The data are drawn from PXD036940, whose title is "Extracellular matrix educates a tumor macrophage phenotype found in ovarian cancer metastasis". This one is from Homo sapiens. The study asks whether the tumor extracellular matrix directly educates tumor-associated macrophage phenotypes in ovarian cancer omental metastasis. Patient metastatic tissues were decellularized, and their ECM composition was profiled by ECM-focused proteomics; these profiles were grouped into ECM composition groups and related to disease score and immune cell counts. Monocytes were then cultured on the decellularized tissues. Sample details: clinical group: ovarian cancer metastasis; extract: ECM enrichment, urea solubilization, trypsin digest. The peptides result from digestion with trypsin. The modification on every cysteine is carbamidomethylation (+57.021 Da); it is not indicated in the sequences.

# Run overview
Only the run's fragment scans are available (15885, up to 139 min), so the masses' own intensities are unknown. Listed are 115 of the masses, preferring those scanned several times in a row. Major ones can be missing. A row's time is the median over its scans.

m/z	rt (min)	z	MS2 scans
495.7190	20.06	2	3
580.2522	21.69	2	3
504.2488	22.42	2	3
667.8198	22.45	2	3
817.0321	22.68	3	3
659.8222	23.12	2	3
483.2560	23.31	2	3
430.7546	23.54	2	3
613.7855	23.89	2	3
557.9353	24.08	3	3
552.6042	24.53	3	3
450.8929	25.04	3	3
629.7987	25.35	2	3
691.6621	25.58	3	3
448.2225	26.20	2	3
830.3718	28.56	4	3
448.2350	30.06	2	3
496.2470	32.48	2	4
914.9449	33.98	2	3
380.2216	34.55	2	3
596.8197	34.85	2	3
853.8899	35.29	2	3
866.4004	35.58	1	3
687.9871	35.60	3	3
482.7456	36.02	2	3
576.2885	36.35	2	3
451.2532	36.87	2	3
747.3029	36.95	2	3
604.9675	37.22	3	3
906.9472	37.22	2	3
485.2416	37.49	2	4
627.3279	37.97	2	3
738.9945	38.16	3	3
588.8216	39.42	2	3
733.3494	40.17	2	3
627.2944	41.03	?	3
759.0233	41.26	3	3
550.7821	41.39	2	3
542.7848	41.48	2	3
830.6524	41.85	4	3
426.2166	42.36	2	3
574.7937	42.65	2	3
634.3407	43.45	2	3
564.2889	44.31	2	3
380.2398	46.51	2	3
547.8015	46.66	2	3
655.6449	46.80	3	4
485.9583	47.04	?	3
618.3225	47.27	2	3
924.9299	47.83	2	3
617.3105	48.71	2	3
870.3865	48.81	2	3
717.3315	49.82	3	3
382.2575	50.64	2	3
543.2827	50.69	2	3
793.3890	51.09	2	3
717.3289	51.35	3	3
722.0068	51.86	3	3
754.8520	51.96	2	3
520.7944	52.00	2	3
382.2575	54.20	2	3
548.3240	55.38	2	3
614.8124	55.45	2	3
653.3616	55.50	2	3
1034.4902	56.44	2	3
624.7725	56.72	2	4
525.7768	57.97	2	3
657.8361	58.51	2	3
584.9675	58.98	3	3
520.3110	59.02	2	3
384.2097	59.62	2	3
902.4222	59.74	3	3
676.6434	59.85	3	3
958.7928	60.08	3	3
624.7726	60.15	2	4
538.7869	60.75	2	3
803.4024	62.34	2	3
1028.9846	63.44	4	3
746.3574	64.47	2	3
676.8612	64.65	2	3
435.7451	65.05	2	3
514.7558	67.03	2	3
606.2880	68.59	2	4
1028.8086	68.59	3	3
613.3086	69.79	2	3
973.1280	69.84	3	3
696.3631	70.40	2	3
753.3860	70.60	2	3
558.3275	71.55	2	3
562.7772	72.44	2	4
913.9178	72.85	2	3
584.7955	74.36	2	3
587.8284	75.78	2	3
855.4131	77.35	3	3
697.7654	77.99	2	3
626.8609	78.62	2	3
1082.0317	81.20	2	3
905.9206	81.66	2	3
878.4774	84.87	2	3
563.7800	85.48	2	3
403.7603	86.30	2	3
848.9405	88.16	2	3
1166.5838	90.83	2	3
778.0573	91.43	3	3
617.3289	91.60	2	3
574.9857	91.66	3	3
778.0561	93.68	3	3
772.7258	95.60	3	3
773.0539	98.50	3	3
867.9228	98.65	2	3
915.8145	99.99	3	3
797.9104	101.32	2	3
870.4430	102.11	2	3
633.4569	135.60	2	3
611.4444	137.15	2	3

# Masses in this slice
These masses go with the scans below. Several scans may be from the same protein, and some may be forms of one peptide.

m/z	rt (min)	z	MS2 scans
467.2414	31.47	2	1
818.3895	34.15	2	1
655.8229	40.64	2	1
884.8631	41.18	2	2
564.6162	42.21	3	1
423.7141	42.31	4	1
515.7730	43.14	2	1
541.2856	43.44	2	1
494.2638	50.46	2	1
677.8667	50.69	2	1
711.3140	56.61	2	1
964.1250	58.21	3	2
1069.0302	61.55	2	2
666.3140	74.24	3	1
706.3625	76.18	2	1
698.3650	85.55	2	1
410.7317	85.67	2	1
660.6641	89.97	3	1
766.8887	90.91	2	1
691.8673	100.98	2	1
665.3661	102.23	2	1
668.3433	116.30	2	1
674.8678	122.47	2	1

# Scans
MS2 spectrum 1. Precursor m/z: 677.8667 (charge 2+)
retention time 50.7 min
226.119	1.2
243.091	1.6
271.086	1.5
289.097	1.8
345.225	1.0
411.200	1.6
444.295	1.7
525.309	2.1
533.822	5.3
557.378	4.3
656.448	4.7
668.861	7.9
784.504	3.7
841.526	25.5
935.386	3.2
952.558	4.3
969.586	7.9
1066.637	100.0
Candidates:
1) QCPQGQVIVAVR (prob. 99%)
Matched peaks:
226.12: int PQ
271.09: b_2-H2O
289.10: b_2
345.23: y_3
411.20: int PQGQ
444.30: y_4
525.31: y_10-NH3 2+
533.82: y_10 2+
557.38: y_5
656.45: y_6
668.86: parent-H2O 2+
784.50: y_7
841.53: y_8
952.56: y_9-NH3
969.59: y_9
1066.64: y_10

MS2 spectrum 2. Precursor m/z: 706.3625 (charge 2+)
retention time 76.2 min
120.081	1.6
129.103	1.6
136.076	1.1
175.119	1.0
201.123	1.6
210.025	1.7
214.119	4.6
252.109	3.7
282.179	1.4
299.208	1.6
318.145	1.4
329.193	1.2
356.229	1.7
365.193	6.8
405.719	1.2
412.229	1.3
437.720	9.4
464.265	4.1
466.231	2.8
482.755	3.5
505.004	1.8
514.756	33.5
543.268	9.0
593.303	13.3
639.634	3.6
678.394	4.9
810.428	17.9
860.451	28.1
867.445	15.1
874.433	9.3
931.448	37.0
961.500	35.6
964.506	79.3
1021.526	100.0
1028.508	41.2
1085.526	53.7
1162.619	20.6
Candidates:
1) GVGLGPGPMGLM[Oxidation]GPR (prob. 35%)
2) GVGLGPGPM[Oxidation]GLMGPR (prob. 30%)
3) GVGLGPGP[Oxidation]MGLMGPR (prob. 5%)
4) other (prob. 30%)
Positional isomers that this scan does not fully resolve.
Matched peaks for the first candidate:
129.10: a_2
175.12: y_1
214.12: b_3
329.19: y_3
405.72: y_8-CH4SO 2+
412.23: y_4-CH4SO
437.72: y_8 2+
466.23: y_9 2+
482.76: y_10-CH4SO 2+
514.76: y_10 2+
543.27: y_11 2+
810.43: y_8-CH4SO
874.43: y_8
931.45: y_9
964.51: y_10-CH4SO
1021.53: y_11-CH4SO
1028.51: y_10
1085.53: y_11

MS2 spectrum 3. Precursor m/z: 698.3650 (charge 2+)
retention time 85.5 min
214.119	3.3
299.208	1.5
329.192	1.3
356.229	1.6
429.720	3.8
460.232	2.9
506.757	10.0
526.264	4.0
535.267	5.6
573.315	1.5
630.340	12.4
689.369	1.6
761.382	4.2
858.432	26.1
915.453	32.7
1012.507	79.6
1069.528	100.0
Candidates:
1) GVGLGPGPMGLMGPR (prob. 99%)
Matched peaks:
214.12: b_3
329.19: y_3
429.72: y_8 2+
460.23: y_4
506.76: y_10 2+
535.27: y_11 2+
573.32: y_5
630.34: y_6
761.38: y_7
858.43: y_8
915.45: y_9
1012.51: y_10
1069.53: y_11

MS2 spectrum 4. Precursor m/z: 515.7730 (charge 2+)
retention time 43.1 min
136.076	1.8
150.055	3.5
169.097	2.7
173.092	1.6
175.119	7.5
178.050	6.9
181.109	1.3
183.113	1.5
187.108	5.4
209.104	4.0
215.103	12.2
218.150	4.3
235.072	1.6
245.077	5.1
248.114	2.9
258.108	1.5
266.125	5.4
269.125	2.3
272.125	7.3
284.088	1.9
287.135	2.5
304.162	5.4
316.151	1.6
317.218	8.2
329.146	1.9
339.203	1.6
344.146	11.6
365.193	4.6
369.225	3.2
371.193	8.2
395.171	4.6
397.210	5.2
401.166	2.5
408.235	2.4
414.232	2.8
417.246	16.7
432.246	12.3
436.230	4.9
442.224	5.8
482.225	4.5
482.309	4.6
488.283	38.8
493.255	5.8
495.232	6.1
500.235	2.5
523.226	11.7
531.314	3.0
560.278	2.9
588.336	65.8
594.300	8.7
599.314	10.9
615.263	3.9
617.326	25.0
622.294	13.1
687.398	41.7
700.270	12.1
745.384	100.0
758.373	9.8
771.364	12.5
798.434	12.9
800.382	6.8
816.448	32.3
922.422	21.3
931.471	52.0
Candidates:
1) VDEVGVDVAK (prob. 99%)
Matched peaks:
187.11: a_2
215.10: b_2
218.15: y_2
245.08: int DE
272.13: int GVD
316.15: a_3
317.22: y_3
344.15: b_3
371.19: int VGVD
401.17: int DEVG
414.23: y_4-H2O
432.25: y_4
482.23: b_5-H2O
500.24: b_5
531.31: y_5
588.34: y_6
687.40: y_7
798.43: y_8-H2O
816.45: y_8
931.47: y_9

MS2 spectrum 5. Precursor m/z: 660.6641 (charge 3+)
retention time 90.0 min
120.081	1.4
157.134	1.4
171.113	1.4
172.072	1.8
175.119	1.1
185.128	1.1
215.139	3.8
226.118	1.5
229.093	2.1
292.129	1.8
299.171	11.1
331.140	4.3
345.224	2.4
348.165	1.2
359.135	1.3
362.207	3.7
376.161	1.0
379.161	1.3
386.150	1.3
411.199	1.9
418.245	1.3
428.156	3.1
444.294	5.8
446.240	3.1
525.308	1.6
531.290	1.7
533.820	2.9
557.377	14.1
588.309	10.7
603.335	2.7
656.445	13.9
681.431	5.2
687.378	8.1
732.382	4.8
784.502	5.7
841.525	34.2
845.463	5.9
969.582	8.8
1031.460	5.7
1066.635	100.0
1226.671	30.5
Compared with scan 1, the neutral mass is about 625.25 Da heavier. Shared peaks include that scan's y_4, y_5, y_6, y_7, y_8, y_9, y_10 and y_10 2+.
Candidates:
1) [Carbamyl]-QGFSYQCPQGQVIVAVR (prob. 90%)
Matched peaks:
120.08: F immonium
171.11: int VA
172.07: b_1
175.12: y_1
226.12: int PQ
229.09: b_2
292.13: int YQ
345.22: y_3
348.17: a_3
359.14: b_3-NH3
376.16: b_3
379.16: int SYQ
386.15: int QCP
411.20: int PQGQ
444.29: y_4
525.31: y_10-NH3 2+
533.82: y_10 2+
557.38: y_5
656.45: y_6
784.50: y_7
841.53: y_8
969.58: y_9
1066.64: y_10
1226.67: y_11

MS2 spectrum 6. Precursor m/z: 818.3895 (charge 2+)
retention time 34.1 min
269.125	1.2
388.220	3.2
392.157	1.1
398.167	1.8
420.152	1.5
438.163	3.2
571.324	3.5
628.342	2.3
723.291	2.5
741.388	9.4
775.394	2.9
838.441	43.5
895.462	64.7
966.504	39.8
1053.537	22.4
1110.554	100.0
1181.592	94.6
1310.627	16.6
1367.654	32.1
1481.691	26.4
Candidates:
1) GPNGEAGSAGPP[Oxidation]GP[Oxidation]P[Oxidation]GLR (prob. 75%)
2) other (prob. 25%)
Matched peaks:
269.13: b_3
398.17: int PNGE
438.16: b_5-NH3
571.32: y_5
628.34: y_6
741.39: y_7
838.44: y_8
895.46: y_9
966.50: y_10
1053.54: y_11
1110.55: y_12
1181.59: y_13
1310.63: y_14
1367.65: y_15
1481.69: y_16

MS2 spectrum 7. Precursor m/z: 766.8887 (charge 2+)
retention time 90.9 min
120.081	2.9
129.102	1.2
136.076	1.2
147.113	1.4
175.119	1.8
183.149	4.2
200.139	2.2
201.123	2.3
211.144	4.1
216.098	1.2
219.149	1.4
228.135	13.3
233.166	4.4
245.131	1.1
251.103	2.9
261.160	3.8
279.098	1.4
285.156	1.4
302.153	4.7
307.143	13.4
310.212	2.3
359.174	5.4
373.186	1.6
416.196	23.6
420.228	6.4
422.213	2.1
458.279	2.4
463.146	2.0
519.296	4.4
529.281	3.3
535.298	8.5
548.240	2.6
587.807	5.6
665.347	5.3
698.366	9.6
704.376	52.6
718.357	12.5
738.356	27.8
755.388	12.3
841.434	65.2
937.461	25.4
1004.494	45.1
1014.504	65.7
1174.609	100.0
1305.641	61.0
Candidates:
1) [Carbamyl]-ALMGLYHGQVLCK (prob. 85%)
2) other (prob. 15%)
Matched peaks:
129.10: y_1-H2O
136.08: Y immonium
147.11: y_1
200.14: a_2
228.14: b_2
245.13: int LM
285.16: int GQV
302.15: int LMG
307.14: y_2
359.17: b_3
416.20: b_4
420.23: y_3
422.21: int HGQV
519.30: y_4
529.28: b_5
587.81: y_10 2+
704.38: y_6
841.43: y_7
1004.49: y_8
1174.61: y_10
1305.64: y_11

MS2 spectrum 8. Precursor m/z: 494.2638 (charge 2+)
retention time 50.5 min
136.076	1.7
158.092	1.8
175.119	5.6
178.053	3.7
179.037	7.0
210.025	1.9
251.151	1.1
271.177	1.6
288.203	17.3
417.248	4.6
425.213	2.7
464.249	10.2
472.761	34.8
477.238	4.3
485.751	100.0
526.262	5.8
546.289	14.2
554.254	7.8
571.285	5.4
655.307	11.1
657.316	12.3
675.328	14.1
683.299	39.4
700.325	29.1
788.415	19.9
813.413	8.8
Candidates:
1) [Carbamyl]-RIEEEIR (prob. 55%)
2) [Carbamyl]-RLEEELR (prob. 15%)
3) [Carbamyl]-RLEEEIR (prob. 15%)
I/L variants: identical fragment masses.
Matched peaks for the first candidate:
158.09: y_1-NH3
175.12: y_1
271.18: y_2-NH3
288.20: y_2
417.25: y_3
425.21: b_3-NH3
485.75: parent-NH3 2+
546.29: y_4
554.25: b_4-NH3
571.29: b_4
657.32: y_5-H2O
675.33: y_5
683.30: b_5-NH3
700.33: b_5
788.42: y_6
813.41: b_6

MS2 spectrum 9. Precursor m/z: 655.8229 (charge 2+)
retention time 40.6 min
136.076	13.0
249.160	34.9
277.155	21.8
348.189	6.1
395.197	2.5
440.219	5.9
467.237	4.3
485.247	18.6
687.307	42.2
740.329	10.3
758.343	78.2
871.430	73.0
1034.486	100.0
Candidates:
1) YLYLASN[Deamidated]HSNK (prob. 98%)
Matched peaks:
136.08: Y immonium
249.16: a_2
277.16: b_2
348.19: y_3
440.22: b_3
467.24: y_4-H2O
485.25: y_4
687.31: y_6
740.33: y_7-H2O
758.34: y_7
871.43: y_8
1034.49: y_9

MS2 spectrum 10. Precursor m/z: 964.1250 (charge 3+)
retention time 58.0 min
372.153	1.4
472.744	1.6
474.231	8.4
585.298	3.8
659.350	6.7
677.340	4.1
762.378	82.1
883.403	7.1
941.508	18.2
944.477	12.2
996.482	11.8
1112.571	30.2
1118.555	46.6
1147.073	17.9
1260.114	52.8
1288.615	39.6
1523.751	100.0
Candidates:
1) GEQGP[Oxidation]P[Oxidation]GPP[Oxidation]GFQGLP[Oxidation]GPSGPAGEVGKP[Oxidation]GER (prob. 35%)
2) other (prob. 65%)
Matched peaks:
372.15: b_4
472.74: y_9 2+
474.23: y_4
585.30: y_12 2+
659.35: y_6
677.34: y_14 2+
762.38: y_16 2+
944.48: y_9
1112.57: y_11
1118.56: y_23 2+
1147.07: y_24 2+
1260.11: y_26 2+
1288.62: y_27 2+
1523.75: y_16

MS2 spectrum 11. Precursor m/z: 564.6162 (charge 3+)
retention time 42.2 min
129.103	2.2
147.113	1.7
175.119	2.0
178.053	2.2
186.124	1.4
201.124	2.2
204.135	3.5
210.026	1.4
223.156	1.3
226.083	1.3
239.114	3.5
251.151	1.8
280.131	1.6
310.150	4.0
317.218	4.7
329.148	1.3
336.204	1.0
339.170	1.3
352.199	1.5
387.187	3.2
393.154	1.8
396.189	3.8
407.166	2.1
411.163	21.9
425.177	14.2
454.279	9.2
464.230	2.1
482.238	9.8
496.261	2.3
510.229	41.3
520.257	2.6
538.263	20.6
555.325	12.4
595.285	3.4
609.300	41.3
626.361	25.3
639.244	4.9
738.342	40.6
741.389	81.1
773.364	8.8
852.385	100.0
Candidates:
1) DGTHVVENVDATHIGK (prob. 99%)
Matched peaks:
129.10: y_1-H2O
147.11: y_1
186.12: y_2-H2O
204.14: y_2
223.16: int HI-CO
239.11: int TH
251.15: int HI
310.15: int ATH
317.22: y_3
329.15: int NVD
336.20: int HVV
352.20: int THI
387.19: int VDAT
393.15: b_4-H2O
411.16: b_4
425.18: int DATH
454.28: y_4
482.24: a_5
510.23: b_5
555.33: y_5
609.30: b_6
626.36: y_6
738.34: b_7
741.39: y_7
773.36: b_15 2+
852.39: b_8

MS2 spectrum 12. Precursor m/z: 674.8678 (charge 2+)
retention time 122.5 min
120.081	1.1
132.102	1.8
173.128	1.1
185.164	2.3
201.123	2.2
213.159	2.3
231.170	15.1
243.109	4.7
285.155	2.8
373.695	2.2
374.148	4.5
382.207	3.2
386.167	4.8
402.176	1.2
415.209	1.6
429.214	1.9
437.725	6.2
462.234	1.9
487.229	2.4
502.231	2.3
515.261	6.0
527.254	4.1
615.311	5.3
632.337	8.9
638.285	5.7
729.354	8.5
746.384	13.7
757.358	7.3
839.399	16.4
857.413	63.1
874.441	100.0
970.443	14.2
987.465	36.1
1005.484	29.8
Candidates:
1) VTFNGLNQMIVI (prob. 99%)
Matched peaks:
120.08: F immonium
132.10: y_1
173.13: a_2
201.12: b_2
213.16: y_2-H2O
231.17: y_2
243.11: int NQ
285.16: int NGL
374.15: int NQM
462.23: b_4
502.23: b_5-NH3
615.31: b_6-NH3
632.34: b_6
729.35: b_7-NH3
746.38: b_7
857.41: b_8-NH3
874.44: b_8
987.47: b_9-H2O
1005.48: b_9

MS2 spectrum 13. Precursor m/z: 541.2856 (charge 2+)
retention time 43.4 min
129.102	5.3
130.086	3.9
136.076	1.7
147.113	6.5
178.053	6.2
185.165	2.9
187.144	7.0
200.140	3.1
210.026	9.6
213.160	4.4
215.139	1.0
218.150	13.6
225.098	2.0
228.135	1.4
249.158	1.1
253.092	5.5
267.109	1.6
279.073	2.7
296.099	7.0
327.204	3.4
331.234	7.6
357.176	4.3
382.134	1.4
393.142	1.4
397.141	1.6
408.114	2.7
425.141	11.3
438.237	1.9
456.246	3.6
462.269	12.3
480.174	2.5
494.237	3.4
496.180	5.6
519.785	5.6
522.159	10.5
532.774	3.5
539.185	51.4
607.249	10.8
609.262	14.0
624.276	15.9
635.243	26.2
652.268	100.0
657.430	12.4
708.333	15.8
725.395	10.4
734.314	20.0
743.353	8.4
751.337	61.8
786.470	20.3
Candidates:
1) [Carbamyl]-DHENIVIAK (prob. 90%)
Matched peaks:
129.10: y_1-H2O
130.09: y_1-NH3
147.11: y_1
185.17: int IV-CO
200.14: y_2-H2O
213.16: int IV
218.15: y_2
228.14: int NI
267.11: int HE
296.10: b_2
327.20: int NIV
331.23: y_3
357.18: int ENI
425.14: b_3
456.25: int ENIV
462.27: y_8 2+
494.24: int HENI
522.16: b_4-NH3
532.77: parent-NH3 2+
539.19: b_4
624.28: a_5
635.24: b_5-NH3
652.27: b_5
657.43: y_6
734.31: b_6-NH3
751.34: b_6
786.47: y_7

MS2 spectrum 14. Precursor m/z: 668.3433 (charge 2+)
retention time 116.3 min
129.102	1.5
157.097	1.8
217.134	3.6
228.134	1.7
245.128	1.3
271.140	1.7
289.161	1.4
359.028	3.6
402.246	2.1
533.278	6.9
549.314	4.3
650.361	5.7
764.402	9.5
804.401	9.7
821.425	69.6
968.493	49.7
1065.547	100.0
Candidates:
1) [Carbamyl]-LNPFGNTFLNR (prob. 90%)
Matched peaks:
129.10: a_1
157.10: b_1
217.13: int PF-CO
228.13: int LN
245.13: int PF
271.14: b_2
289.16: y_2
402.25: y_3
533.28: y_9 2+
549.31: y_4
650.36: y_5
764.40: y_6
804.40: y_7-NH3
821.43: y_7
968.49: y_8
1065.55: y_9

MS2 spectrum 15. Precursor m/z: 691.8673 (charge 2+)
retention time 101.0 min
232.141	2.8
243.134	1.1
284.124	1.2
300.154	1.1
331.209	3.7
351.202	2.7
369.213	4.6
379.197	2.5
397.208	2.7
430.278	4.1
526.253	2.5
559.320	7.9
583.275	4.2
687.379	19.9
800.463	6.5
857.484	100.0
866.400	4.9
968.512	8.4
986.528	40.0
Candidates:
1) [Gln->pyro-Glu]-QATLEGLQEVVGR (prob. 99%)
Matched peaks:
232.14: y_2
243.13: int LE
284.12: b_3
300.15: int LEG
331.21: y_3
369.21: a_4
379.20: b_4-H2O
397.21: b_4
430.28: y_4
526.25: b_5
559.32: y_5
583.28: b_6
687.38: y_6
800.46: y_7
857.48: y_8
968.51: y_9-H2O
986.53: y_9

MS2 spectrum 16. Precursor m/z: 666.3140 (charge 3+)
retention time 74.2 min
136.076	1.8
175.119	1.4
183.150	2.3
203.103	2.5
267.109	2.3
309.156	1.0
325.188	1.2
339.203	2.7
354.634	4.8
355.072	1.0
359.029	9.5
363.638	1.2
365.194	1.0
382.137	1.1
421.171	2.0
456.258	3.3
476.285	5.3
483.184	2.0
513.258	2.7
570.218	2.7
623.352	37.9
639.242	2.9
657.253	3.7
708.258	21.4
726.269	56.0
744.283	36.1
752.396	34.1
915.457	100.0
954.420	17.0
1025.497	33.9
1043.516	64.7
Candidates:
1) HEN[Deamidated]TSSSPIQYEFSLTR (prob. 99%)
Matched peaks:
136.08: Y immonium
175.12: y_1
267.11: b_2
339.20: int PIQ
363.64: b_7-H2O 2+
382.14: b_3
421.17: b_8 2+
476.29: y_4
483.18: b_4
513.26: y_8-H2O 2+
570.22: b_5
623.35: y_5
639.24: b_6-H2O
657.25: b_6
726.27: b_7-H2O
744.28: b_7
752.40: y_6
915.46: y_7
954.42: b_9
1025.50: y_8-H2O
1043.52: y_8

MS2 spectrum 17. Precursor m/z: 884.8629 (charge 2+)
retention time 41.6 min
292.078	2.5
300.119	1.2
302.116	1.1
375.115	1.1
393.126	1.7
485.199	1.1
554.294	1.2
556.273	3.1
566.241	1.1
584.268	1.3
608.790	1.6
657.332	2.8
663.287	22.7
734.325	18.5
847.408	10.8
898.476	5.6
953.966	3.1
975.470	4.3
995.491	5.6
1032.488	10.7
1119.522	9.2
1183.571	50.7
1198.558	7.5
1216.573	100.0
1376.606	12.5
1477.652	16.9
Candidates:
1) MCTCPSGQIAPSCGSR (prob. 99%)
Matched peaks:
292.08: b_2
375.12: b_3-H2O
393.13: b_3
554.29: int PSGQIA
608.79: y_12 2+
663.29: y_6
734.33: y_7
847.41: y_8
975.47: y_9
1032.49: y_10
1119.52: y_11
1198.56: y_12-H2O
1216.57: y_12
1376.61: y_13
1477.65: y_14

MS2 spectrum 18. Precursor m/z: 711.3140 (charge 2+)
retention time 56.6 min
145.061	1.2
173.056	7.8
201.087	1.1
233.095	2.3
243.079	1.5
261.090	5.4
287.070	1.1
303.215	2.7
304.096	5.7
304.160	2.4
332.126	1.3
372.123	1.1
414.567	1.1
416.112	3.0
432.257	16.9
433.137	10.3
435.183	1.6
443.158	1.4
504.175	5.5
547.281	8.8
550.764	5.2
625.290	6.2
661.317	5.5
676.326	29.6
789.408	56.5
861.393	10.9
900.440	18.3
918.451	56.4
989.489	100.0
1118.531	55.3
Candidates:
1) [Carbamyl]-EMEAELEDERK (prob. 90%)
Matched peaks:
145.06: a_1
173.06: b_1
201.09: int EA
233.10: int ME-CO
243.08: int ME-H2O
261.09: int ME
303.22: y_2
304.10: b_2
332.13: int MEA
432.26: y_3
433.14: b_3
504.18: b_4
547.28: y_4
550.76: y_9-H2O 2+
625.29: y_10 2+
676.33: y_5
789.41: y_6
900.44: y_7-H2O
918.45: y_7
989.49: y_8
1118.53: y_9

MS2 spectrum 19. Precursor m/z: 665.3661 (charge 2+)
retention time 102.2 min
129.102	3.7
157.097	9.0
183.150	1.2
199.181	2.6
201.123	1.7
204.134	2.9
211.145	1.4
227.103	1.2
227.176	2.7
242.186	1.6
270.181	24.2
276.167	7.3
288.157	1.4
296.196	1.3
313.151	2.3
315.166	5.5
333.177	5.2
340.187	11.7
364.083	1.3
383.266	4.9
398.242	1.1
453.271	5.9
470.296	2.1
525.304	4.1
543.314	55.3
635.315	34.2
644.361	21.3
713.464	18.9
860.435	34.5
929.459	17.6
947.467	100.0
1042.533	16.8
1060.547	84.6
Candidates:
1) [Carbamyl]-LLLSSETPIEGK (prob. 85%)
2) other (prob. 15%)
Matched peaks:
129.10: a_1
157.10: b_1
183.15: int PI-CO
199.18: int LL-CO
201.12: int LS
204.13: y_2
211.15: int PI
227.18: int LL
242.19: a_2
270.18: b_2
288.16: int LSS
315.17: y_3-H2O
333.18: y_3
340.19: int PIE
383.27: b_3
470.30: b_4
525.30: y_5-H2O
543.31: y_5
644.36: y_6
860.44: y_8
929.46: y_9-H2O
947.47: y_9
1042.53: y_10-H2O
1060.55: y_10

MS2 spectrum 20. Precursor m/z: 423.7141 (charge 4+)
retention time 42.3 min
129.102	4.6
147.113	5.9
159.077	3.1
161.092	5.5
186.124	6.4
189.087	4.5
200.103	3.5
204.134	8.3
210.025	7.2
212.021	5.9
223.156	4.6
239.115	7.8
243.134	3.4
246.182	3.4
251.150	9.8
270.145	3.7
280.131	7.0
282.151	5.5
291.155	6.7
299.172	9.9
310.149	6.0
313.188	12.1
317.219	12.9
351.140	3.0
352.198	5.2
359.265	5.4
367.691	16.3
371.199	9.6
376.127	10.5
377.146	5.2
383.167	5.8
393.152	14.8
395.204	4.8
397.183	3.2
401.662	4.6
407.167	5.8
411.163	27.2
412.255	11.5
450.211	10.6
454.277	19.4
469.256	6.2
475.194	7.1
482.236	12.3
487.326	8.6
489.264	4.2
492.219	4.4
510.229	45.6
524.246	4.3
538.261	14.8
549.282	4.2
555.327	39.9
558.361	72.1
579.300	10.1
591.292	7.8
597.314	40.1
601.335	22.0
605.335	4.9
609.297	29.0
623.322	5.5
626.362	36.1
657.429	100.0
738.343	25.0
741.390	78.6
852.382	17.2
Same neutral mass as scan 11, at another charge and at about the same time. The peaks in common include that scan's b_8, y_1, y_2, y_3, y_4, y_5, y_6 and y_7.
Candidates:
1) DGTHVVENVDATHIGK (prob. 99%)
Matched peaks:
129.10: y_1-H2O
147.11: y_1
159.08: int GT
186.12: y_2-H2O
204.13: y_2
223.16: int HI-CO
239.12: int TH
251.15: int HI
310.15: int ATH
317.22: y_3
352.20: int THI
371.20: y_7 2+
383.17: a_4
393.15: b_4-H2O
395.20: int GTHV
411.16: b_4
454.28: y_4
482.24: a_5
492.22: b_5-H2O
510.23: b_5
555.33: y_5
591.29: b_6-H2O
609.30: b_6
626.36: y_6
738.34: b_7
741.39: y_7
852.38: b_8

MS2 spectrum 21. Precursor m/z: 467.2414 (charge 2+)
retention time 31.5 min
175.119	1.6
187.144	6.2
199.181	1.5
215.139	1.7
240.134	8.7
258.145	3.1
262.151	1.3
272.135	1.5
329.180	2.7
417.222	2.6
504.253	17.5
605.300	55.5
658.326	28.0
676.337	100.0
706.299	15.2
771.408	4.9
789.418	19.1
Candidates:
1) [Carbamyl]-TIATSQNR (prob. 85%)
2) other (prob. 15%)
Matched peaks:
175.12: y_1
240.13: b_2-H2O
258.15: b_2
272.14: y_2-NH3
329.18: b_3
417.22: y_3
504.25: y_4
605.30: y_5
658.33: y_6-H2O
676.34: y_6
771.41: y_7-H2O
789.42: y_7

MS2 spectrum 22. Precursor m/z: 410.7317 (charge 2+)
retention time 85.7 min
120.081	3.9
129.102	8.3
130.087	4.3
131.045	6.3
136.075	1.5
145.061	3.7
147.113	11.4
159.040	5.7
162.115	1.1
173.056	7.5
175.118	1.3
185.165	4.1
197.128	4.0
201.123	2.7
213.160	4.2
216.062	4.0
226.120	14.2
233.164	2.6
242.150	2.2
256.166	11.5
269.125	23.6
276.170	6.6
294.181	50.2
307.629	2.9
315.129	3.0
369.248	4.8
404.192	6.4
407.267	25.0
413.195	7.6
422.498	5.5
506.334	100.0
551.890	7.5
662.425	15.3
Candidates:
1) [Carbamyl]-DGVVLFK (prob. 90%)
Matched peaks:
120.08: F immonium
129.10: y_1-H2O
130.09: y_1-NH3
131.05: a_1
147.11: y_1
159.04: b_1
185.17: int VL-CO
213.16: int VL
216.06: b_2
256.17: int GVV
276.17: y_2-H2O
294.18: y_2
315.13: b_3
369.25: int GVVL
407.27: y_3
506.33: y_4
662.43: y_6

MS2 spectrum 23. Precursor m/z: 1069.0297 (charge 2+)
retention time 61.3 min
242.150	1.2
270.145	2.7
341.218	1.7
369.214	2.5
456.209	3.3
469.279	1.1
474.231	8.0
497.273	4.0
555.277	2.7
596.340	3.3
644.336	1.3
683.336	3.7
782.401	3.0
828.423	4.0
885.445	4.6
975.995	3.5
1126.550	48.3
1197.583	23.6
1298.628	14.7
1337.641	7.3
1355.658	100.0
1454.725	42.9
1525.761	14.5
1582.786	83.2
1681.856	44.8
Candidates:
1) GEP[Oxidation]GVVGAVGTAGPSGPSGLP[Oxidation]GER (prob. 70%)
2) other (prob. 30%)
Matched peaks:
270.15: int P[Oxidation]GV
369.21: int P[Oxidation]GVV
456.21: b_5
474.23: y_4
497.27: int P[Oxidation]GVVGA
555.28: b_6
644.34: y_6
683.34: b_8
782.40: b_9
828.42: y_8
885.45: y_9
976.00: y_22 2+
1126.55: y_12
1197.58: y_13
1298.63: y_14
1337.64: y_15-H2O
1355.66: y_15
1454.73: y_16
1525.76: y_17
1582.79: y_18
1681.86: y_19

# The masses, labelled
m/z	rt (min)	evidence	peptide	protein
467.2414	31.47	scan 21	[Carbamyl]-TIATSQNR	PHB2
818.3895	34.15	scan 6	GPNGEAGSAGPP[Oxidation]GP[Oxidation]P[Oxidation]GLR (uncertain)	COL1A2, if the peptide is right
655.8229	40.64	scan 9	YLYLASN[Deamidated]HSNK	AOC3
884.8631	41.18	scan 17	MCTCPSGQIAPSCGSR	FBN1
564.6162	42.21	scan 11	DGTHVVENVDATHIGK	F13A1
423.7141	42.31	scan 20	DGTHVVENVDATHIGK	F13A1
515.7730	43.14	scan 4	VDEVGVDVAK	HADHA
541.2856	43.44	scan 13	[Carbamyl]-DHENIVIAK	P4HB
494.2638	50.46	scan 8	[Carbamyl]-RIEEEIR (I or L uncertain)	PLEC (or a close relative)
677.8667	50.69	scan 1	QCPQGQVIVAVR	DPT
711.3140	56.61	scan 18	[Carbamyl]-EMEAELEDERK	MYH9
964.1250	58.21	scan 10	GEQGP[Oxidation]P[Oxidation]GPP[Oxidation]GFQGLP[Oxidation]GPSGPAGEVGKP[Oxidation]GER (only a guess)	COL1A2, if the peptide is right
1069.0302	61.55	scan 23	GEP[Oxidation]GVVGAVGTAGPSGPSGLP[Oxidation]GER (uncertain)	COL1A2, if the peptide is right
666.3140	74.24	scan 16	HEN[Deamidated]TSSSPIQYEFSLTR	THY1
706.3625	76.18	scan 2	GVGLGPGPMGLM[Oxidation]GPR (only a guess)	COL1A2, if the peptide is right
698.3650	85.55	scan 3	GVGLGPGPMGLMGPR	COL1A2
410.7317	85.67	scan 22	[Carbamyl]-DGVVLFK	P4HB
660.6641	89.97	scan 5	[Carbamyl]-QGFSYQCPQGQVIVAVR	DPT
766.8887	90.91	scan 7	[Carbamyl]-ALMGLYHGQVLCK	HADHA
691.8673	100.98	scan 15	[Gln->pyro-Glu]-QATLEGLQEVVGR	EMILIN1
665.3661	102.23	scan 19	[Carbamyl]-LLLSSETPIEGK	APMAP
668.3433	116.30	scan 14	[Carbamyl]-LNPFGNTFLNR	EHD2
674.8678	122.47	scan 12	VTFNGLNQMIVI	DCN

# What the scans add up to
- Scans 1 and 5: 2 peptides of Dermatopontin (DPT, Q07507). These scans cover residues 44-60 of its 201 residues.
- Scans 4 and 7: 2 peptides of Trifunctional enzyme subunit alpha, mitochondrial (HADHA, P40939). These scans cover residues 338-350 and 588-597 of its 763 residues.
- Scans 13 and 22: 2 peptides of Protein disulfide-isomerase (P4HB, P07237). These scans cover residues 201-207 and 416-424 of its 508 residues.